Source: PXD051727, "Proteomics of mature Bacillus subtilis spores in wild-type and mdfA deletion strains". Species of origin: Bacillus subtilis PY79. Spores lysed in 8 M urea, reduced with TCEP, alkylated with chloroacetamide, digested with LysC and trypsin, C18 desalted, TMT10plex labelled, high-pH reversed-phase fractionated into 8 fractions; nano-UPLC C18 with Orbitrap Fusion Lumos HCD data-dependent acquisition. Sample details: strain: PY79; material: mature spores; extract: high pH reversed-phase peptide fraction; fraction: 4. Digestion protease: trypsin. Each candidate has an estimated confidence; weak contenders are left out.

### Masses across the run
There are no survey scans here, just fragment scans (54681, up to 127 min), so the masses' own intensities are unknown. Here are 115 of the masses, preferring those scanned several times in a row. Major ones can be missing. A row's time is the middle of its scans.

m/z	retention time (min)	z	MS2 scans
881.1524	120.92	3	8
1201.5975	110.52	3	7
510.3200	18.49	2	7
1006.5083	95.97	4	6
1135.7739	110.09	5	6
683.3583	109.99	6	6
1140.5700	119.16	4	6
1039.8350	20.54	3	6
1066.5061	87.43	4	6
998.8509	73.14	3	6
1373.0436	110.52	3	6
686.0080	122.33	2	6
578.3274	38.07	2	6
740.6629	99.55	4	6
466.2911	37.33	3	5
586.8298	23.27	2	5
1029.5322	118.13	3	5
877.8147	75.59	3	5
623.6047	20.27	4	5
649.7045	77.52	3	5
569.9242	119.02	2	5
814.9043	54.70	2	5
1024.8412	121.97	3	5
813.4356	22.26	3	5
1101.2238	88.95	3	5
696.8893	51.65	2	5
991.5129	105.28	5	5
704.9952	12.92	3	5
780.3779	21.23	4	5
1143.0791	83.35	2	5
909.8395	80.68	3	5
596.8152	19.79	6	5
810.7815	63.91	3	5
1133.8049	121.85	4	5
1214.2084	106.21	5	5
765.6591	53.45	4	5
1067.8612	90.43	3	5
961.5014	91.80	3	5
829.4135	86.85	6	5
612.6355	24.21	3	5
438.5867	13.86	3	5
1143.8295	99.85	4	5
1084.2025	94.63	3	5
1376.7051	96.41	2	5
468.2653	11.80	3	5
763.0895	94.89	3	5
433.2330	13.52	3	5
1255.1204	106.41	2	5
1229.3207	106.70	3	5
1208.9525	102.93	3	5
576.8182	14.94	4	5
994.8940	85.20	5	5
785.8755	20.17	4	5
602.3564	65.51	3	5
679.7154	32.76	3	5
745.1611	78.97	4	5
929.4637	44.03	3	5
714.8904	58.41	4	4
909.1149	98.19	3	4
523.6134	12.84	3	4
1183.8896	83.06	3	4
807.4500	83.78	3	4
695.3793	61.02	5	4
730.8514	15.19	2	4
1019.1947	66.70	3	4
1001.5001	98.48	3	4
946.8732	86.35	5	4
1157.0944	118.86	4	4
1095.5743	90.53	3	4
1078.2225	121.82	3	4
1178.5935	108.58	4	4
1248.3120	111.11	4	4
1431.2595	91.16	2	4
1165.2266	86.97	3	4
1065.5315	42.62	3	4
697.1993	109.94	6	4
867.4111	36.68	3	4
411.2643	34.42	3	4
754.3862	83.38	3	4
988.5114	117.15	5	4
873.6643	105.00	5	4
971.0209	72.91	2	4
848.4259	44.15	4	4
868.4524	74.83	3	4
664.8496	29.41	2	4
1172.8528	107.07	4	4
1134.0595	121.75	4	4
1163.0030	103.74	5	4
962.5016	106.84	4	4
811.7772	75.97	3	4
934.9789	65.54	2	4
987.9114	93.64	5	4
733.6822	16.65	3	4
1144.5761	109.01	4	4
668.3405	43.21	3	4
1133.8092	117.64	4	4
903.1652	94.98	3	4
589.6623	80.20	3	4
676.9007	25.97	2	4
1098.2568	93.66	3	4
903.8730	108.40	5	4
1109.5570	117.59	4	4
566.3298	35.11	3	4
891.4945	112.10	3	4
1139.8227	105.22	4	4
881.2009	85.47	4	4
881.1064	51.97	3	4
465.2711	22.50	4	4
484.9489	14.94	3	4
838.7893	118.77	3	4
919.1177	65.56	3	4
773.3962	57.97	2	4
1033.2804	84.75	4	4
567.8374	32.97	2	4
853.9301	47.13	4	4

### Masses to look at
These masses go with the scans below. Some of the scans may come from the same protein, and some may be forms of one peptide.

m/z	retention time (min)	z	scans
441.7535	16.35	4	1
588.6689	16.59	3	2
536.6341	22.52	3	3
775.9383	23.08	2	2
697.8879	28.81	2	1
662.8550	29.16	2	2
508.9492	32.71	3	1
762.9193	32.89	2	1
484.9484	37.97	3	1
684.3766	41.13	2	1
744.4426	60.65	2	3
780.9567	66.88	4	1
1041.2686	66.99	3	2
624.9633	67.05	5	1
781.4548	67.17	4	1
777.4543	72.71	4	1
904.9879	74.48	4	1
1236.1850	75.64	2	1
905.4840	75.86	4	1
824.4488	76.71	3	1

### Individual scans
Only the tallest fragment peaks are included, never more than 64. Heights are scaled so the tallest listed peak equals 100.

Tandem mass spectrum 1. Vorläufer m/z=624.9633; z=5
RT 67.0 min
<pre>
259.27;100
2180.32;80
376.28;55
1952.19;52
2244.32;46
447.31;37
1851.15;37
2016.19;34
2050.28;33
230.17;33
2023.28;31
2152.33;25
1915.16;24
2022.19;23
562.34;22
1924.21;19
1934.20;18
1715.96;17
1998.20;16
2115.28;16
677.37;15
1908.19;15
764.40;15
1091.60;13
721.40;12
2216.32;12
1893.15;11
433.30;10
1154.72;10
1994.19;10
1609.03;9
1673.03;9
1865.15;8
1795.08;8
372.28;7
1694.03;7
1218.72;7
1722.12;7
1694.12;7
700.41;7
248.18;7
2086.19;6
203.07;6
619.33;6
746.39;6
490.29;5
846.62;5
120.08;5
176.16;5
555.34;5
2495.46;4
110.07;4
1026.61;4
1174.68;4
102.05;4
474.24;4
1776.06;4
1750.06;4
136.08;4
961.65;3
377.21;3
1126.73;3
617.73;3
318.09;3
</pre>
Hits: {"[TMT6plex]-M[Oxidation]IEIEK[TMT6plex]PK[TMT6plex]IETVEISDDAK[TMT6plex]": "very high, 99%"}
Source protein: DNA-directed RNA polymerase subunit alpha (rpoA, P20429)
Annotated peaks:
imm. E: 102.05
whole tag: 230.17
int(SDD): 318.09
y1: 376.28
b1: 377.21
y2: 447.31
b2: 490.29
b3-CH4SO: 555.34
y3: 562.34
b3: 619.33
y4: 677.37
y5-H2O: 746.39
y5: 764.40
b6-CH4SO: 1154.72
b6: 1218.72
b8-CH4SO: 1609.03
b8: 1673.03
b9-CH4SO: 1722.12
b10-CH4SO: 1851.15
b10: 1915.16
b11-H2O: 1998.20
b11: 2016.19
b12: 2115.28
b13-CH4SO: 2180.32
a13: 2216.32
b13: 2244.32
b16-CH4SO: 2495.46

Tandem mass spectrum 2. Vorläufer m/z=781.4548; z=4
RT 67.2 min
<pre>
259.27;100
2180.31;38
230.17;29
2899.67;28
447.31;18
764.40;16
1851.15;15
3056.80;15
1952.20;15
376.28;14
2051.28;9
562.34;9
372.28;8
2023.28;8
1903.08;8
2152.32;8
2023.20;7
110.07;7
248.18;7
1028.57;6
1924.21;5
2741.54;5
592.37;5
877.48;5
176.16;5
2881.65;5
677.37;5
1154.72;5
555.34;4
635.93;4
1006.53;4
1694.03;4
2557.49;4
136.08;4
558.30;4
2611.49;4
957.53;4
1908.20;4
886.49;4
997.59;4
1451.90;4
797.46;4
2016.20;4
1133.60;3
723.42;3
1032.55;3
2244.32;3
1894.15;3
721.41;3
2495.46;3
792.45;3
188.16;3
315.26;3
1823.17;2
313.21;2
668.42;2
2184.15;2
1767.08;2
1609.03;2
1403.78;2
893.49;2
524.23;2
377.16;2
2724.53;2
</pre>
Hits: {"[TMT6plex]-M[Oxidation]IEIEK[TMT6plex]PK[TMT6plex]IETVEISDDAK[TMT6plex] with an M+2 precursor": "very high, 99%"}
Source protein: DNA-directed RNA polymerase subunit alpha (rpoA, P20429)
Annotated peaks:
whole tag: 230.17
y1: 376.28
y2: 447.31
b3-CH4SO: 555.34
y3: 562.34
b4-CH4SO: 668.42
y4: 677.37
y5: 764.40
b5-CH4SO: 797.46
y6: 877.48
y7: 1006.53
b6-CH4SO: 1154.72
b8-CH4SO: 1609.03
b10-CH4SO: 1851.15
y13: 1903.08
b11-CH4SO: 1952.20
b11: 2016.20
b12-CH4SO: 2051.28
b13-CH4SO: 2180.31
b13: 2244.32
b16-CH4SO: 2495.46

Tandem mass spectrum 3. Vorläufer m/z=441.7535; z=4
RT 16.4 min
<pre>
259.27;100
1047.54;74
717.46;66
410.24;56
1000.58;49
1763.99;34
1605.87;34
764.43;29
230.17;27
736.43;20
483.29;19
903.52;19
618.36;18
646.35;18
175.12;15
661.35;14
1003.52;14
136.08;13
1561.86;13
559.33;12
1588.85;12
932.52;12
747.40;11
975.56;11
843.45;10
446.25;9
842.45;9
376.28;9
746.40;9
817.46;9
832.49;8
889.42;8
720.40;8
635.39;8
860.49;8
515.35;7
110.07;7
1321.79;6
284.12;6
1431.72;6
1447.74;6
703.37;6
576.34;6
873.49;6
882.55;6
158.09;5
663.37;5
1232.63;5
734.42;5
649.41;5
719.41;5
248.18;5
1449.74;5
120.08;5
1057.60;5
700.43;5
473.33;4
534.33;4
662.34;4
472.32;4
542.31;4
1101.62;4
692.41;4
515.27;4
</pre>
Hits: {"[TMT6plex]-GRGYTPADANK[TMT6plex]R": "very high, 99%"}
Source protein: DNA-directed RNA polymerase subunit alpha (rpoA, P20429)
Annotated peaks:
imm. Y: 136.08
y1-NH3: 158.09
y1: 175.12
whole tag: 230.17
int(PAD): 284.12
a3: 472.32
b3-NH3: 483.29
b8-H2O++: 515.27
y2-NH3: 515.35
y8-H2O++: 542.31
a4: 635.39
b4-NH3: 646.35
b4: 663.37
y4-NH3: 700.43
y4: 717.46
a5: 736.43
b5-NH3: 747.40
b5: 764.43
y5: 832.49
y6: 903.52
b7: 932.52
y7: 1000.58
b8: 1047.54
y8: 1101.62
b10: 1232.63
parent: 1763.99

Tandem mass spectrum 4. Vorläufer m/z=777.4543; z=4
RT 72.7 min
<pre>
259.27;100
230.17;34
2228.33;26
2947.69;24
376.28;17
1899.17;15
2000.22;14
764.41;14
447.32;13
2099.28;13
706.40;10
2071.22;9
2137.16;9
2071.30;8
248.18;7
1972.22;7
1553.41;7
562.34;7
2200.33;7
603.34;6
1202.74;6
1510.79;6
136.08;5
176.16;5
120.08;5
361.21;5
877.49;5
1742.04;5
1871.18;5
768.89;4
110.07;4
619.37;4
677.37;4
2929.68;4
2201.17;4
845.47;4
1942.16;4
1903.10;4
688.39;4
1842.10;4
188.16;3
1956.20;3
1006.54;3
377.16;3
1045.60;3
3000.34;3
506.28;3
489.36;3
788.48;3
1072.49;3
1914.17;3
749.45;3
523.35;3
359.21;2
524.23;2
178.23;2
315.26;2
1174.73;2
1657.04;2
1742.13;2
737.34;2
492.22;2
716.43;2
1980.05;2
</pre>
Hits: {"[TMT6plex]-MIEIEK[TMT6plex]PK[TMT6plex]IETVEISDDAK[TMT6plex] with an M+2 precursor": "very high, 99%"}
Source protein: DNA-directed RNA polymerase subunit alpha (rpoA, P20429)
Annotated peaks:
whole tag: 230.17
b1: 361.21
y1: 376.28
y2: 447.32
y3: 562.34
b3: 603.34
y4: 677.37
b4: 716.43
y5: 764.41
b5: 845.47
y6: 877.49
y7: 1006.54
a6: 1174.73
b6: 1202.74
b8: 1657.04
a10: 1871.18
b10: 1899.17
y13: 1903.10
a11: 1972.22
b11: 2000.22
a12: 2071.30
b12: 2099.28
a13: 2200.33
b13: 2228.33

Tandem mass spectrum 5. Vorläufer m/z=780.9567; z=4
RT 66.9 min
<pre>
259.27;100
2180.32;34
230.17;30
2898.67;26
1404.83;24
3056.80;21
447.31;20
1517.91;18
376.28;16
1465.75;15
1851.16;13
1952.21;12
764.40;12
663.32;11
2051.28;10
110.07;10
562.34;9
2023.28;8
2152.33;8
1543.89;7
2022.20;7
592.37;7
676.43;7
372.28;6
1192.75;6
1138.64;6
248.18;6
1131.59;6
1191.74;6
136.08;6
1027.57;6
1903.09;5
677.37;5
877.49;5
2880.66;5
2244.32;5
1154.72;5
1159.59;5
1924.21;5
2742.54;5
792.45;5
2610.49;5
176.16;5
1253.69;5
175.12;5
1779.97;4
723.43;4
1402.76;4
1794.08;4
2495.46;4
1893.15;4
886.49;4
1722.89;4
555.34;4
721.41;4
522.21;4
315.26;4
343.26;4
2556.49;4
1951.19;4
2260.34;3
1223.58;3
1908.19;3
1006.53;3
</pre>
The same neutral mass as scan 1, in a different charge state and at about the same time. Recurring here: that scan's b13, y1, y2, y3, y4 and y5.
Hits: {"[TMT6plex]-M[Oxidation]IEIEK[TMT6plex]PK[TMT6plex]IETVEISDDAK[TMT6plex]": "high, 90%"}
Source protein: DNA-directed RNA polymerase subunit alpha (rpoA, P20429)
Annotated peaks:
whole tag: 230.17
y1: 376.28
y2: 447.31
b3-CH4SO: 555.34
y3: 562.34
y4: 677.37
y5: 764.40
y6: 877.49
y7: 1006.53
b6-CH4SO: 1154.72
b10-CH4SO: 1851.16
y13: 1903.09
b11-CH4SO: 1952.21
b12-CH4SO: 2051.28
b13-CH4SO: 2180.32
b13: 2244.32
y14: 2260.34
b16-CH4SO: 2495.46
b17-CH4SO: 2610.49
Apparently also in the isolation window: [TMT6plex]-LYM[Oxidation]SVDM[Oxidation]EGISGLPDDTFVDSGK[TMT6plex]R [z=4] - y1 175.12, y4 676.43, y8 1138.64, y11 1465.75, y14 1722.89

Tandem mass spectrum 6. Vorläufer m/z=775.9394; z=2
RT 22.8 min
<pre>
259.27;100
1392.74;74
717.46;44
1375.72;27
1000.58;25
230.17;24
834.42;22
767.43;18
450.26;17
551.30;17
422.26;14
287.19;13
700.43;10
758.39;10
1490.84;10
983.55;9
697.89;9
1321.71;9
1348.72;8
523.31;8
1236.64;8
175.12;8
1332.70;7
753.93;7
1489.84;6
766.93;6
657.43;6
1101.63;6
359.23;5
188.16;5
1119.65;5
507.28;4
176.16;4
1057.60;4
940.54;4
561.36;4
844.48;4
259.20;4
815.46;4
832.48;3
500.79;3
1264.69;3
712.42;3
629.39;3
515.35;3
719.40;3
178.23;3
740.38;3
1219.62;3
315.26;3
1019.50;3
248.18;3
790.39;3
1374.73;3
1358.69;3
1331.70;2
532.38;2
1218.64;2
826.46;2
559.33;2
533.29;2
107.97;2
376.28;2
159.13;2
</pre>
Against scan 3, the neutral mass is about 213.12 Da lighter. The peaks in common include that scan's y1, y4, y5, y7 and y8. Shifted by that mass: that scan's b4 to 450.26 (b2 here), b5 to 551.30 (b3 here), b7 to 719.40 (b5 here), b8 to 834.42 (b6 here), b10 to 1019.50 (b8 here).
Hits: {"[TMT6plex]-GYTPADANK[TMT6plex]R": "very high, 99%"}
Source protein: DNA-directed RNA polymerase subunit alpha (rpoA, P20429)
Annotated peaks:
y1: 175.12
whole tag: 230.17
a1: 259.20
b1: 287.19
a2: 422.26
b2: 450.26
y7++: 500.79
y2-NH3: 515.35
a3: 523.31
y2: 532.38
b3-H2O: 533.29
b3: 551.30
y3-NH3: 629.39
y4-NH3: 700.43
y4: 717.46
b5: 719.40
parent-H2O++: 766.93
parent-NH3++: 767.43
y5-NH3: 815.46
int(PADANK[TMT6plex]): 826.46
y5: 832.48
b6: 834.42
y7-NH3: 983.55
y7: 1000.58
b8: 1019.50
y8: 1101.63
y9: 1264.69

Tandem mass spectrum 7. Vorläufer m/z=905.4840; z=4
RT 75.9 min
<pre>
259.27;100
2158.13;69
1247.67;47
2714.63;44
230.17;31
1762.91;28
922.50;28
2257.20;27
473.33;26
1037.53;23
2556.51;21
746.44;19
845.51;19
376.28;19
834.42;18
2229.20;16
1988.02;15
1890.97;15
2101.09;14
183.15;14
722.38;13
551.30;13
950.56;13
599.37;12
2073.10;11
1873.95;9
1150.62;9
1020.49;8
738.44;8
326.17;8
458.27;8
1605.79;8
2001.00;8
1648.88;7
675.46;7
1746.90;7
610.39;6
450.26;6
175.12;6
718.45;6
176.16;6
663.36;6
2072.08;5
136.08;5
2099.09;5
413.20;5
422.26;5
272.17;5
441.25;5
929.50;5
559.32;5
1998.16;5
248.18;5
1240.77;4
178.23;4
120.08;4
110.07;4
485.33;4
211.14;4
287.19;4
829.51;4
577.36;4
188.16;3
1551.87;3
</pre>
Hits: {"[TMT6plex]-GYTPADANK[TMT6plex]RDDQPIGVIPIDSIYTPVSR with an M+2 precursor": "moderate, 65%", "[TMT6plex]-GYTPADAN[Deamidated]K[TMT6plex]RDDQPIGVIPIDSIYTPVSR with an M+1 precursor": "very low, 20%", "another sequence or form": "very low, 15%"}
The 1 Da shift has two readings: isotope or deamidation.
Source protein: DNA-directed RNA polymerase subunit alpha (rpoA, P20429)
Annotated peaks for the first candidate:
imm. Y: 136.08
y1: 175.12
int(PI-CO): 183.15
int(PI): 211.14
whole tag: 230.17
b1: 287.19
int(PID): 326.17
int(PIDS): 413.20
a2: 422.26
y4-NH3: 441.25
b2: 450.26
y4: 458.27
b3: 551.30
y5: 559.32
y6: 722.38
b6: 834.42
y8: 922.50
y9: 1037.53
y10: 1150.62
y11: 1247.67
b12: 1762.91
b13-NH3: 1873.95
b13: 1890.97
b14: 1988.02
b16: 2158.13
a17: 2229.20
b17: 2257.20

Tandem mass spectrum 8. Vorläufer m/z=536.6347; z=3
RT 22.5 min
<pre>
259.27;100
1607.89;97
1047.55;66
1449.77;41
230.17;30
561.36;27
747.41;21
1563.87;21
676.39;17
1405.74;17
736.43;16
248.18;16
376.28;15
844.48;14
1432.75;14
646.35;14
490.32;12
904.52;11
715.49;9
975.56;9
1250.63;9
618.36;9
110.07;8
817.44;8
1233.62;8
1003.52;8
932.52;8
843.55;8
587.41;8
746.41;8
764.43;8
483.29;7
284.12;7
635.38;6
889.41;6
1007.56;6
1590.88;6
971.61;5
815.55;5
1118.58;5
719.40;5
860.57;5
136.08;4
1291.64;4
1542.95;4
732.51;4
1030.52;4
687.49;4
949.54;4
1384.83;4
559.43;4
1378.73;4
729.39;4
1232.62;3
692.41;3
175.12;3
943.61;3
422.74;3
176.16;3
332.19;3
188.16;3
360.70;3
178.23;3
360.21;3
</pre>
Against scan 3, the neutral mass is about 156.10 Da lighter. Recurring here: scan 3's b5, b7, b8 and b10. Moved by the same mass: scan 3's y4 to 561.36 (y3 here), y5 to 676.39 (y4 here), y7 to 844.48 (y6 here).
Hits: {"[TMT6plex]-GRGYTPADANK[TMT6plex]": "very high, 99%"}
Source protein: DNA-directed RNA polymerase subunit alpha (rpoA, P20429)
Annotated peaks:
imm. Y: 136.08
whole tag: 230.17
int(PAD): 284.12
b4++: 332.19
y1: 376.28
y6++: 422.74
b3-NH3: 483.29
y2: 490.32
y3: 561.36
b4-NH3: 646.35
y4: 676.39
a5: 736.43
b5-H2O: 746.41
b5: 764.43
y6: 844.48
a7: 904.52
b7: 932.52
b8-NH3: 1030.52
b8: 1047.55
b9: 1118.58
b10: 1232.62
parent: 1607.89

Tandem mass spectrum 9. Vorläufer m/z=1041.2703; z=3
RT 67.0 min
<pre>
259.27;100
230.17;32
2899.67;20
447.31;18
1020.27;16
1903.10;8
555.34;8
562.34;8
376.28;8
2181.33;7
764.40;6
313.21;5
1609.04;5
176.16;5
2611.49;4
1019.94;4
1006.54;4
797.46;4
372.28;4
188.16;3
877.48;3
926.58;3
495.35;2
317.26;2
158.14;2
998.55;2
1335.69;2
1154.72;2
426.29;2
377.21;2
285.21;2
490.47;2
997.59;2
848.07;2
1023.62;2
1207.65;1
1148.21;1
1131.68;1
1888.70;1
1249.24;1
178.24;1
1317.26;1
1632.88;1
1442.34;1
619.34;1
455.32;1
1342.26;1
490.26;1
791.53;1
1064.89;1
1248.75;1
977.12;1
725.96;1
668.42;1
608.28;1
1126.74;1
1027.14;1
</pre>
Hits: {"[TMT6plex]-M[Oxidation]IEIEK[TMT6plex]PK[TMT6plex]IETVEISDDAK[TMT6plex] with an M+1 precursor": "very high, 99%"}
Source protein: DNA-directed RNA polymerase subunit alpha (rpoA, P20429)
Annotated peaks:
whole tag: 230.17
y1: 376.28
b1: 377.21
b2-CH4SO: 426.29
y2: 447.31
b3-CH4SO: 555.34
y3: 562.34
b3: 619.34
b4-CH4SO: 668.42
y5: 764.40
b5-CH4SO: 797.46
y6: 877.48
y7: 1006.54
b6-CH4SO: 1154.72
y10: 1335.69
b8-CH4SO: 1609.04
y13: 1903.10

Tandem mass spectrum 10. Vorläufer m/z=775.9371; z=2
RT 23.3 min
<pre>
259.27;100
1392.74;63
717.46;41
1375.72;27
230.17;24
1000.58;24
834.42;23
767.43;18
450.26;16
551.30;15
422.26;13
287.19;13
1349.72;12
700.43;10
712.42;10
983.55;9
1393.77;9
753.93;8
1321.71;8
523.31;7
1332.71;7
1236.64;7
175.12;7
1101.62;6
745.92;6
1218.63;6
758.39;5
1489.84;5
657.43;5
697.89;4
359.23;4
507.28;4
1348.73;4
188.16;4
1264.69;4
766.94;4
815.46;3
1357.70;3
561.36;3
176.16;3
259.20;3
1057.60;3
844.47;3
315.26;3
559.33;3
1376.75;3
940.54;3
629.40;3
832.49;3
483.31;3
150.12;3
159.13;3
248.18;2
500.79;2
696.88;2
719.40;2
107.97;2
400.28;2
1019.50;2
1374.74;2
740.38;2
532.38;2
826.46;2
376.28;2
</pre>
Same precursor as scan 6. Recurring here: that scan's y1, y2, y4, y5, y7, y7++, y8 and y9.
Hits: {"[TMT6plex]-GYTPADANK[TMT6plex]R": "very high, 99%"}
Source protein: DNA-directed RNA polymerase subunit alpha (rpoA, P20429)
Annotated peaks:
y1: 175.12
whole tag: 230.17
a1: 259.20
b1: 287.19
a2: 422.26
b2: 450.26
y7++: 500.79
a3: 523.31
y2: 532.38
b3: 551.30
y3-NH3: 629.40
y4-NH3: 700.43
y4: 717.46
b5: 719.40
parent-H2O++: 766.94
parent-NH3++: 767.43
y5-NH3: 815.46
int(PADANK[TMT6plex]): 826.46
y5: 832.49
b6: 834.42
y7-NH3: 983.55
y7: 1000.58
b8: 1019.50
y8: 1101.62
y9: 1264.69
b9: 1376.75

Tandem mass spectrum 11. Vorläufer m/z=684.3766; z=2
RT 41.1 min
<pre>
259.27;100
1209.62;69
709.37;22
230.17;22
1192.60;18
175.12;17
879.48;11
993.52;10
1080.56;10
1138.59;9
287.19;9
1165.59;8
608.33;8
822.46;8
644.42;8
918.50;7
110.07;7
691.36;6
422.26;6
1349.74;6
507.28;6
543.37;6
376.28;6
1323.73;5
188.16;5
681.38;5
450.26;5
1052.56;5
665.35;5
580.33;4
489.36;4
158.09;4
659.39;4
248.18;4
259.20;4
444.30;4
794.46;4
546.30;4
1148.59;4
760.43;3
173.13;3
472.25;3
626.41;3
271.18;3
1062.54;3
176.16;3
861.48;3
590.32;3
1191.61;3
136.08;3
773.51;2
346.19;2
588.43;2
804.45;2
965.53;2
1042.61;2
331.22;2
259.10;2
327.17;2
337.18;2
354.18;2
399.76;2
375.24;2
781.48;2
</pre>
Hits: {"[TMT6plex]-GYGTTLGNSLR": "very high, 99%"}
Source protein: DNA-directed RNA polymerase subunit alpha (rpoA, P20429)
Annotated peaks:
imm. Y: 136.08
y1-NH3: 158.09
y1: 175.12
whole tag: 230.17
int(GNS): 259.10
a1: 259.20
y2-NH3: 271.18
b1: 287.19
y3: 375.24
a2: 422.26
b2: 450.26
y4-NH3: 472.25
b3: 507.28
y5: 546.30
a4: 580.33
b4-H2O: 590.32
b4: 608.33
y6: 659.39
a5: 681.38
b5-H2O: 691.36
b5: 709.37
y7: 760.43
a6: 794.46
b6-H2O: 804.45
b6: 822.46
y8: 861.48
b7: 879.48
y9: 918.50
a8: 965.53
b8: 993.52
a9: 1052.56
b9-H2O: 1062.54
b9: 1080.56

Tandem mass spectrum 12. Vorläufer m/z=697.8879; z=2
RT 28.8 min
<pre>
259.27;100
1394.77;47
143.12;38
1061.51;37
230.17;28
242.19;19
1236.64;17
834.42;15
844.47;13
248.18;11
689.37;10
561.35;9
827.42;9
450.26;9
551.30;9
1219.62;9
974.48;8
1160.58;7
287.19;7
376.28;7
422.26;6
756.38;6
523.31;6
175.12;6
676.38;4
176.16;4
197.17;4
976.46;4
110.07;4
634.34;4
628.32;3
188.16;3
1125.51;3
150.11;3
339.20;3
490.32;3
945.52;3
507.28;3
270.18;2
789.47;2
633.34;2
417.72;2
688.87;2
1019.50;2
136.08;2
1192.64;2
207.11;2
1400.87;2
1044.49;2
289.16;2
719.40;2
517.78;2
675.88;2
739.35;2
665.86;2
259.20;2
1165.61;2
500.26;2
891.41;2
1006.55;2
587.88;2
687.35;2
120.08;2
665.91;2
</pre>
Against scan 10, the neutral mass is about 156.10 Da lighter. Shared peaks include scan 10's b1, b2, b3, b5, b6 and b8. Shifted by that mass: scan 10's y2 to 376.28 (y1 here), y4 to 561.35 (y3 here), y5 to 676.38 (y4 here), y7 to 844.47 (y6 here), y8 to 945.52 (y7 here).
Hits: {"[TMT6plex]-GYTPADANK[TMT6plex]": "very high, 99%"}
Source protein: DNA-directed RNA polymerase subunit alpha (rpoA, P20429)
Annotated peaks:
imm. Y: 136.08
whole tag: 230.17
a1: 259.20
b1: 287.19
y1: 376.28
a2: 422.26
b2: 450.26
y2: 490.32
a3: 523.31
b3: 551.30
y3: 561.35
y4: 676.38
parent-NH3++: 689.37
b5: 719.40
b6: 834.42
y6: 844.47
y7: 945.52
b8: 1019.50
parent: 1394.77

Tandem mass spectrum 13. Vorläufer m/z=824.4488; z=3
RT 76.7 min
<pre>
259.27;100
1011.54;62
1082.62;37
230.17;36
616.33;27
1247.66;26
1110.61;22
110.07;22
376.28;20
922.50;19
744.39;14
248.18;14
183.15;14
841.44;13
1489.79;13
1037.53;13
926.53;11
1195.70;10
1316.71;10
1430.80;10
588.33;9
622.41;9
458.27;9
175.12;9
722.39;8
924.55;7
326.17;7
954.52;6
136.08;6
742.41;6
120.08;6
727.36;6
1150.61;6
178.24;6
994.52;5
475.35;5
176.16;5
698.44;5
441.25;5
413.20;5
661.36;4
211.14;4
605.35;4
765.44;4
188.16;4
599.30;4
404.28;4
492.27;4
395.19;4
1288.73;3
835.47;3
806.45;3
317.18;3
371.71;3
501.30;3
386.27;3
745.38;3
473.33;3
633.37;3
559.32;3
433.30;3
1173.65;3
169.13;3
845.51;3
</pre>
Hits: {"[TMT6plex]-RDDQPIGVIPIDSIYTPVSR with an M+1 precursor": "moderate, 75%", "another sequence or form": "very low, 25%"}
Source protein: DNA-directed RNA polymerase subunit alpha (rpoA, P20429), if the peptide is right
Annotated peaks:
imm. Y: 136.08
y1: 175.12
int(PI-CO): 183.15
int(PI): 211.14
whole tag: 230.17
int(PID): 326.17
b1: 386.27
int(PIDS): 413.20
y4-NH3: 441.25
y4: 458.27
b2: 501.30
y5: 559.32
a3: 588.33
b3-NH3: 599.30
b3: 616.33
y6: 722.39
b4-NH3: 727.36
b4: 744.39
y7: 835.47
b5: 841.44
y8: 922.50
a6: 926.53
b6: 954.52
b7-NH3: 994.52
b7: 1011.54
y9: 1037.53
a8: 1082.62
b8: 1110.61
y10: 1150.61
y11: 1247.66

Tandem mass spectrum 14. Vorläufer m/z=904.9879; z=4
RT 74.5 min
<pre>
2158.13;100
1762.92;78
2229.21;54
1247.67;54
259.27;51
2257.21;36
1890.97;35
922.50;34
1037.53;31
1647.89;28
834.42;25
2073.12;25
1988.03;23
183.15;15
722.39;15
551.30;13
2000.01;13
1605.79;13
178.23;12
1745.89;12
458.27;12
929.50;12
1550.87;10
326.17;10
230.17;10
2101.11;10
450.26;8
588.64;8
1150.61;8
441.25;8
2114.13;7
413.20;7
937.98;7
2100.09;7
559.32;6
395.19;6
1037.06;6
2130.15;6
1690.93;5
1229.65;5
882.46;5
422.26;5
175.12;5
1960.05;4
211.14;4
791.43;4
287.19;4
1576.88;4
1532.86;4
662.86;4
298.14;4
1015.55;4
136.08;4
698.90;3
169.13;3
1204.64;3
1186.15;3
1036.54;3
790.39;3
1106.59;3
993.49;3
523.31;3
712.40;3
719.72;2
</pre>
Compared with scan 6, this peptide measures about 2066.06 Da heavier. Shared peaks include scan 6's b1, b2, b3, b6 and y1.
Hits: {"[TMT6plex]-GYTPADANK[TMT6plex]RDDQPIGVIPIDSIYTPVSR": "very high, 99%"}
Source protein: DNA-directed RNA polymerase subunit alpha (rpoA, P20429)
Annotated peaks:
imm. Y: 136.08
y1: 175.12
int(PI-CO): 183.15
int(PI): 211.14
whole tag: 230.17
b1: 287.19
int(PID): 326.17
int(PIDS): 413.20
a2: 422.26
y4-NH3: 441.25
b2: 450.26
y4: 458.27
a3: 523.31
b3: 551.30
y5: 559.32
y6: 722.39
b6: 834.42
y8: 922.50
y9: 1037.53
y10: 1150.61
y11-H2O: 1229.65
y11: 1247.67
b10: 1532.86
b11: 1647.89
b12-NH3: 1745.89
b12: 1762.92
b13: 1890.97
b14: 1988.03
a15: 2073.12
b15: 2101.11
a16: 2130.15
b16: 2158.13
a17: 2229.21
b17: 2257.21

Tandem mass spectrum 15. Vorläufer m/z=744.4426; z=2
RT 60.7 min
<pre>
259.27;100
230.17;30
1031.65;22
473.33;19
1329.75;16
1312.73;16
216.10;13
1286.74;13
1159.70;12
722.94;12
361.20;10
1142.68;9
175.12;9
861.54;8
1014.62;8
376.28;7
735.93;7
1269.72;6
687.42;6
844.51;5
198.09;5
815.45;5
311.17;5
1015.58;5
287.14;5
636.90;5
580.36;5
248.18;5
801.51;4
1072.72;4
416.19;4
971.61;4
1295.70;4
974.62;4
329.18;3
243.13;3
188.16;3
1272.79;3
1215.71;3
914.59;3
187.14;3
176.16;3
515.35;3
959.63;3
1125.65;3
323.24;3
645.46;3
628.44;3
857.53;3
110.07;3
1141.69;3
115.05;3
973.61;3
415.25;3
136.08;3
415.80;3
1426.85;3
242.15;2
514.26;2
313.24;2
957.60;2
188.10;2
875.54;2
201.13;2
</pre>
Hits: {"[Acetyl]-MIEIEK[TMT6plex]PK[TMT6plex]": "high, 90%"}
Source protein: DNA-directed RNA polymerase subunit alpha (rpoA, P20429)
Annotated peaks:
whole tag: 230.17
b2: 287.14
y1: 376.28
b3: 416.19
y2: 473.33
y4: 959.63
b6: 1015.58
y5: 1072.72

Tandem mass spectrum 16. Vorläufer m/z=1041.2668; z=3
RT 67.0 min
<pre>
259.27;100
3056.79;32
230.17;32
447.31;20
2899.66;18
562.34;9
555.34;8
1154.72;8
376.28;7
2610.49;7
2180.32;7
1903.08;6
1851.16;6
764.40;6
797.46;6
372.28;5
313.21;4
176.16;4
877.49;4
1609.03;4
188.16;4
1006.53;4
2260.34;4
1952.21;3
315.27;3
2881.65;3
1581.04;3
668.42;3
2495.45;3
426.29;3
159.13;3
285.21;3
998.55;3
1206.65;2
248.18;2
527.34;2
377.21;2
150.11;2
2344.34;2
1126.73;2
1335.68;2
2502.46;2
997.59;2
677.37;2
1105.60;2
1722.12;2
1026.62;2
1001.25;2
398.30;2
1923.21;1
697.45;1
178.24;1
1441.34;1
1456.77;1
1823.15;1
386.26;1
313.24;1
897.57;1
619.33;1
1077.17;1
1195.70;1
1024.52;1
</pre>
Hits: {"[TMT6plex]-M[Oxidation]IEIEK[TMT6plex]PK[TMT6plex]IETVEISDDAK[TMT6plex] with an M+1 precursor": "very high, 99%"}
Source protein: DNA-directed RNA polymerase subunit alpha (rpoA, P20429)
Annotated peaks:
whole tag: 230.17
y1: 376.28
b1: 377.21
b2-CH4SO: 426.29
y2: 447.31
b3-CH4SO: 555.34
y3: 562.34
b3: 619.33
b4-CH4SO: 668.42
y4: 677.37
y5: 764.40
b5-CH4SO: 797.46
y6: 877.49
y7: 1006.53
y8: 1105.60
b6-CH4SO: 1154.72
y9: 1206.65
y10: 1335.68
b8-CH4SO: 1609.03
b9-CH4SO: 1722.12
b10-CH4SO: 1851.16
y13: 1903.08
b11-CH4SO: 1952.21
b13-CH4SO: 2180.32
y14: 2260.34
b16-CH4SO: 2495.45
y16: 2502.46
b17-CH4SO: 2610.49

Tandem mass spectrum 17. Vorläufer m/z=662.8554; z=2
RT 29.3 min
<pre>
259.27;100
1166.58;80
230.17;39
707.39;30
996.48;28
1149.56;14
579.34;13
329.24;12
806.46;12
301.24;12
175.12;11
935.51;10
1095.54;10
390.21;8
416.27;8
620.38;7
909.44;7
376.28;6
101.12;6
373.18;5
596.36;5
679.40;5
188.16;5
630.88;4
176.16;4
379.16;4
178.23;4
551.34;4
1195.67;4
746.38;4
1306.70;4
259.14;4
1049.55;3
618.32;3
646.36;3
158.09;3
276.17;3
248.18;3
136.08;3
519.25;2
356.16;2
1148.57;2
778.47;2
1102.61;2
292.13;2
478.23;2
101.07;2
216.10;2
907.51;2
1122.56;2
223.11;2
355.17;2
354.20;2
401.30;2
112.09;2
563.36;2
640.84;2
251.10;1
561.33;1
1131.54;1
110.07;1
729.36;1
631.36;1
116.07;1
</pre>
Hits: {"[TMT6plex]-VSYQVENTR": "very high, 99%"}
Source protein: DNA-directed RNA polymerase subunit alpha (rpoA, P20429)
Annotated peaks:
imm. Q: 101.07
imm. R-NH3: 112.09
imm. Y: 136.08
y1-NH3: 158.09
y1: 175.12
whole tag: 230.17
y2-NH3: 259.14
y2: 276.17
a1: 301.24
b1: 329.24
y3-NH3: 373.18
int(SYQ): 379.16
y3: 390.21
b2: 416.27
int(SYQV): 478.23
y4: 519.25
a3: 551.34
b3-H2O: 561.33
b3: 579.34
y5: 618.32
a4: 679.40
b4: 707.39
y6-NH3: 729.36
y6: 746.38
a5: 778.47
b5: 806.46
a6: 907.51
y7: 909.44
b6: 935.51
y8: 996.48
b7: 1049.55

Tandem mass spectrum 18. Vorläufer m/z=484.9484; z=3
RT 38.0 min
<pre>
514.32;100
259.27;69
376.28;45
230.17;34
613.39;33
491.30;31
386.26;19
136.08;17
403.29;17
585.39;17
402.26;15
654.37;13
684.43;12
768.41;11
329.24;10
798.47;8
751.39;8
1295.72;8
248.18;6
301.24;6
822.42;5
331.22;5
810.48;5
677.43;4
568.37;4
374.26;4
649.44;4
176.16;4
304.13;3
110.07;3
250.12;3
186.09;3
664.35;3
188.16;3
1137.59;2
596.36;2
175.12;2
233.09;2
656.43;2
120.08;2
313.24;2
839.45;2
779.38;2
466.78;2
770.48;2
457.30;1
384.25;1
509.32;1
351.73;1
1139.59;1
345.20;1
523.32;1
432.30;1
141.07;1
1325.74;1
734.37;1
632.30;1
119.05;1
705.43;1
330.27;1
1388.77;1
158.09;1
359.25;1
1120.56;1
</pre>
Hits: {"[TMT6plex]-VGQVANYDK[TMT6plex] with an M+1 precursor": "very high, 99%"}
Source protein: DNA-directed RNA polymerase subunit alpha (rpoA, P20429)
Annotated peaks:
imm. Y: 136.08
int(GQ-CO): 158.09
int(GQ): 186.09
whole tag: 230.17
a1: 301.24
b1: 329.24
y1-NH3: 359.25
y1: 376.28
b2: 386.26
y2: 491.30
b3: 514.32
a4: 585.39
b4-NH3: 596.36
b4: 613.39
y3: 654.37
a5: 656.43
b5: 684.43
y4-NH3: 751.39
y4: 768.41
a6: 770.48
b6: 798.47
y5-NH3: 822.42
y5: 839.45

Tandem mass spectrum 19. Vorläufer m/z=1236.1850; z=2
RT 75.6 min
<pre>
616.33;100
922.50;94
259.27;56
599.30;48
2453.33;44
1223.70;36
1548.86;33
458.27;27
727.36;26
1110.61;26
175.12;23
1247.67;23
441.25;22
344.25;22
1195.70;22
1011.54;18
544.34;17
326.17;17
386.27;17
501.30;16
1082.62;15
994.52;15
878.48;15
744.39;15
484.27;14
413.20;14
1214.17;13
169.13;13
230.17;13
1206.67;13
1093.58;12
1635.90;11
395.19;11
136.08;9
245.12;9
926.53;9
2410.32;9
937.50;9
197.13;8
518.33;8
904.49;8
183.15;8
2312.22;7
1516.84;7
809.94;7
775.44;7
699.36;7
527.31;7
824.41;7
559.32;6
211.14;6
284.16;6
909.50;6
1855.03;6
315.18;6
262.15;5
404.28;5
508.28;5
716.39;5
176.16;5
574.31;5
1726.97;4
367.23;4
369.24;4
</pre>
Hits: {"[TMT6plex]-RDDQPIGVIPIDSIYTPVSR with an M+1 precursor": "very high, 99%"}
Source protein: DNA-directed RNA polymerase subunit alpha (rpoA, P20429)
Annotated peaks:
imm. Y: 136.08
int(PV-CO): 169.13
y1: 175.12
int(PI-CO): 183.15
int(PV): 197.13
int(PI): 211.14
whole tag: 230.17
y2-NH3: 245.12
y2: 262.15
int(PVS): 284.16
int(PID): 326.17
int(PIGV): 367.23
b1: 386.27
int(PIDS): 413.20
y4-NH3: 441.25
y4: 458.27
b2-NH3: 484.27
b2: 501.30
y5: 559.32
b3-NH3: 599.30
b3: 616.33
a4: 716.39
b4-NH3: 727.36
b4: 744.39
b13-NH3++: 809.94
b5-NH3: 824.41
y8-H2O: 904.49
y8: 922.50
b6-NH3: 937.50
b7-NH3: 994.52
b7: 1011.54
a8: 1082.62
b8-NH3: 1093.58
b8: 1110.61
a9: 1195.70
b9-NH3: 1206.67
b9: 1223.70
y11: 1247.67
y14: 1516.84
b12: 1548.86
b13: 1635.90
y16: 1726.97
y17: 1855.03

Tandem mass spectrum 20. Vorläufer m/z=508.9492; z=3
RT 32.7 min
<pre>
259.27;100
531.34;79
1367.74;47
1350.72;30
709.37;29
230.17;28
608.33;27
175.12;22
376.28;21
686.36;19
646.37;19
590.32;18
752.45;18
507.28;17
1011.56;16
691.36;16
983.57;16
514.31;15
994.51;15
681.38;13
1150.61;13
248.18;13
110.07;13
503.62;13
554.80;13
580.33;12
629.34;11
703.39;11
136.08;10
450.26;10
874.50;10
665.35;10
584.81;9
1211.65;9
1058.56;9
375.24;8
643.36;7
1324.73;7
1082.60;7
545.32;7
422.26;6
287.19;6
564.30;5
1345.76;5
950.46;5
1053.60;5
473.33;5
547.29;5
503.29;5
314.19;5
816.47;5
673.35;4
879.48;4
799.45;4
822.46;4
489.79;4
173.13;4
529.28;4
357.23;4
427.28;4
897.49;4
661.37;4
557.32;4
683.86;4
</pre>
Compared with scan 11, the neutral mass is about 157.09 Da heavier. Shared peaks include that scan's b1, b2, b3, b4, b5, b6, b7 and y1. Shifted by that mass: that scan's y5 to 703.39 (y6 here), y6 to 816.47 (y7 here).
Hits: {"[TMT6plex]-GYGTTLGN[Deamidated]SLRR": "very high, 99%"}
Source protein: DNA-directed RNA polymerase subunit alpha (rpoA, P20429)
Annotated peaks:
imm. Y: 136.08
y1: 175.12
whole tag: 230.17
b1: 287.19
y2-NH3: 314.19
int(SLR): 357.23
a2: 422.26
y3-NH3: 427.28
b2: 450.26
b3: 507.28
y4-NH3: 514.31
y4: 531.34
a4: 580.33
b4-H2O: 590.32
b4: 608.33
y5-NH3: 629.34
y5: 646.37
a5: 681.38
y6-NH3: 686.36
b5-H2O: 691.36
y6: 703.39
b5: 709.37
y7-NH3: 799.45
y7: 816.47
b6: 822.46
b7: 879.48
b8: 994.51
y10-NH3: 1058.56
b11: 1350.72

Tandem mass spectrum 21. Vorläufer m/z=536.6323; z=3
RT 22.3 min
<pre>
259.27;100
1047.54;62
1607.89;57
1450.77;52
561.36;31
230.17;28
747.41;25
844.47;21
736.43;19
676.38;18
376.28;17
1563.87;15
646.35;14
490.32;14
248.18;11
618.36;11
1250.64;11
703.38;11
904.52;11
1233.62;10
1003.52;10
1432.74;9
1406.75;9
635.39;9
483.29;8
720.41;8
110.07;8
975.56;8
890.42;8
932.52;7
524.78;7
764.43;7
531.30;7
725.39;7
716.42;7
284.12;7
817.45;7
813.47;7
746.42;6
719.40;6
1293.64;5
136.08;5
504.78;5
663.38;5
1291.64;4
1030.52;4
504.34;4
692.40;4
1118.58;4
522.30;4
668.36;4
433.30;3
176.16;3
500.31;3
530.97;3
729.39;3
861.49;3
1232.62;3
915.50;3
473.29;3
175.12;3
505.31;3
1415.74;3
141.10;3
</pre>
Same precursor as scan 8 and at about the same time. Recurring here: scan 8's b8, b9, b10, y1, y2, y3, y4 and y6.
Hits: {"[TMT6plex]-GRGYTPADANK[TMT6plex]": "high, 90%"}
Source protein: DNA-directed RNA polymerase subunit alpha (rpoA, P20429)
Annotated peaks:
imm. Y: 136.08
whole tag: 230.17
int(PAD): 284.12
y1: 376.28
y2-NH3: 473.29
b3-NH3: 483.29
y2: 490.32
b3: 500.31
parent-NH3+++: 530.97
y3: 561.36
a4: 635.39
b4-NH3: 646.35
b4: 663.38
y4: 676.38
a5: 736.43
b5-H2O: 746.42
b5: 764.43
y6: 844.47
b6: 861.49
a7: 904.52
b7-NH3: 915.50
b7: 932.52
b8-NH3: 1030.52
b8: 1047.54
b9: 1118.58
b10: 1232.62
parent: 1607.89

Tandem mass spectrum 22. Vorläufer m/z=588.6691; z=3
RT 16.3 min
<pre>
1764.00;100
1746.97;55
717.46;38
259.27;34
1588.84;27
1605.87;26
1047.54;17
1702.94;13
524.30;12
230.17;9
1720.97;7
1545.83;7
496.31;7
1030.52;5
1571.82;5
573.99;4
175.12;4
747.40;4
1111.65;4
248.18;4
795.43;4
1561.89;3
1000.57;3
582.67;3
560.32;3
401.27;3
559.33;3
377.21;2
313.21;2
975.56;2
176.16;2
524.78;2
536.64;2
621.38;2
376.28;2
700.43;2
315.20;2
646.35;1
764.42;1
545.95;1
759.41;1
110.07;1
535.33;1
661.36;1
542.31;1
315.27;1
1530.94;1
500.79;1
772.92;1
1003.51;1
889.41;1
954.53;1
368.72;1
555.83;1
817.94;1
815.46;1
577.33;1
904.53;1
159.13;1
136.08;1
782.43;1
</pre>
The same neutral mass as scan 3, in a different charge state and at about the same time. Shared peaks include that scan's b5, b8, y1, y4 and y7.
Hits: {"[TMT6plex]-GRGYTPADANK[TMT6plex]R": "high, 90%"}
Source protein: DNA-directed RNA polymerase subunit alpha (rpoA, P20429)
Annotated peaks:
imm. Y: 136.08
y1: 175.12
whole tag: 230.17
y3-NH3++: 315.20
y7++: 500.79
y8-H2O++: 542.31
parent-H2O+++: 582.67
b4-NH3: 646.35
y10++: 661.36
y4-NH3: 700.43
y4: 717.46
b5-NH3: 747.40
b5: 764.42
y5-NH3: 815.46
y7: 1000.57
b8-NH3: 1030.52
b8: 1047.54
parent: 1764.00

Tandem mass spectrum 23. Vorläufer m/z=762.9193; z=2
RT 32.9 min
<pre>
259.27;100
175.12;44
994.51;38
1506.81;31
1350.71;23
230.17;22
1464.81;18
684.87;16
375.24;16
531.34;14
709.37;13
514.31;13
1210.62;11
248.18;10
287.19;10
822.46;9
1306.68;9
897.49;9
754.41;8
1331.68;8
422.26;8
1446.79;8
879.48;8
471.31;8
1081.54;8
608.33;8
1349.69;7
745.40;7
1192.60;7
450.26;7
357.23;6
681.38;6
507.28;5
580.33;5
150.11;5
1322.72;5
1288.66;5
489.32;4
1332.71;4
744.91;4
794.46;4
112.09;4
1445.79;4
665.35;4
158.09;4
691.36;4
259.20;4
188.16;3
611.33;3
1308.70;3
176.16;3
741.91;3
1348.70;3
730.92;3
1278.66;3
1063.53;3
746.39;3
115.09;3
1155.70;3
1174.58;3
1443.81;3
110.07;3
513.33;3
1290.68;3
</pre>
Same neutral mass as scan 20, in a different charge state and at about the same time. Recurring here: scan 20's b3, b4, b5, b6, b7, b8, y1 and y4.
Hits: {"[TMT6plex]-GYGTTLGN[Deamidated]SLRR": "very high, 99%"}
Source protein: DNA-directed RNA polymerase subunit alpha (rpoA, P20429)
Annotated peaks:
imm. R-NH3: 112.09
y1-NH3: 158.09
y1: 175.12
whole tag: 230.17
a1: 259.20
b1: 287.19
int(SLR): 357.23
a2: 422.26
b2: 450.26
b3: 507.28
y4-H2O: 513.33
y4-NH3: 514.31
y4: 531.34
a4: 580.33
b4: 608.33
a5: 681.38
b5-H2O: 691.36
b5: 709.37
parent-NH3++: 754.41
a6: 794.46
b6: 822.46
b7: 879.48
b8: 994.51
b9-H2O: 1063.53
b9: 1081.54
b11-H2O: 1332.71

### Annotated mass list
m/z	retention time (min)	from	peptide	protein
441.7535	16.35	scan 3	[TMT6plex]-GRGYTPADANK[TMT6plex]R	rpoA
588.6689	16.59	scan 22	[TMT6plex]-GRGYTPADANK[TMT6plex]R	rpoA
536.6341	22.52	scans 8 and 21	[TMT6plex]-GRGYTPADANK[TMT6plex]	rpoA
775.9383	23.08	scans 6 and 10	[TMT6plex]-GYTPADANK[TMT6plex]R	rpoA
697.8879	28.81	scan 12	[TMT6plex]-GYTPADANK[TMT6plex]	rpoA
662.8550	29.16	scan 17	[TMT6plex]-VSYQVENTR	rpoA
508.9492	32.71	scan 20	[TMT6plex]-GYGTTLGN[Deamidated]SLRR	rpoA
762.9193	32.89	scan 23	[TMT6plex]-GYGTTLGN[Deamidated]SLRR	rpoA
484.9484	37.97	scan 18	[TMT6plex]-VGQVANYDK[TMT6plex] with an M+1 precursor	rpoA
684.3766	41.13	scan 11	[TMT6plex]-GYGTTLGNSLR	rpoA
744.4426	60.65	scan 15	[Acetyl]-MIEIEK[TMT6plex]PK[TMT6plex]	rpoA
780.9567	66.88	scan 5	[TMT6plex]-M[Oxidation]IEIEK[TMT6plex]PK[TMT6plex]IETVEISDDAK[TMT6plex]	rpoA
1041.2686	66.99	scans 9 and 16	[TMT6plex]-M[Oxidation]IEIEK[TMT6plex]PK[TMT6plex]IETVEISDDAK[TMT6plex] with an M+1 precursor	rpoA
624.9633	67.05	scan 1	[TMT6plex]-M[Oxidation]IEIEK[TMT6plex]PK[TMT6plex]IETVEISDDAK[TMT6plex]	rpoA
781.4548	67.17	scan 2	[TMT6plex]-M[Oxidation]IEIEK[TMT6plex]PK[TMT6plex]IETVEISDDAK[TMT6plex] with an M+2 precursor	rpoA
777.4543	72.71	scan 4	[TMT6plex]-MIEIEK[TMT6plex]PK[TMT6plex]IETVEISDDAK[TMT6plex] with an M+2 precursor	rpoA
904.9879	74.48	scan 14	[TMT6plex]-GYTPADANK[TMT6plex]RDDQPIGVIPIDSIYTPVSR	rpoA
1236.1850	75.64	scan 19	[TMT6plex]-RDDQPIGVIPIDSIYTPVSR with an M+1 precursor	rpoA
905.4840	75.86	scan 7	[TMT6plex]-GYTPADANK[TMT6plex]RDDQPIGVIPIDSIYTPVSR with an M+2 precursor (uncertain)	rpoA
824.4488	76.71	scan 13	[TMT6plex]-RDDQPIGVIPIDSIYTPVSR with an M+1 precursor (uncertain)	rpoA, if the peptide is right

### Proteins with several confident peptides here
- Scans 1, 2, 3, 4, 5, 6, 7, 8, 9, 10, 11, 12, 14, 15, 16, 17, 18, 19, 20, 21, 22 and 23: 12 peptides of DNA-directed RNA polymerase subunit alpha (rpoA, P20429). These scans cover residues 1-19, 31-42 and 145-193 of its 314 residues. Scan 13 may belong here too.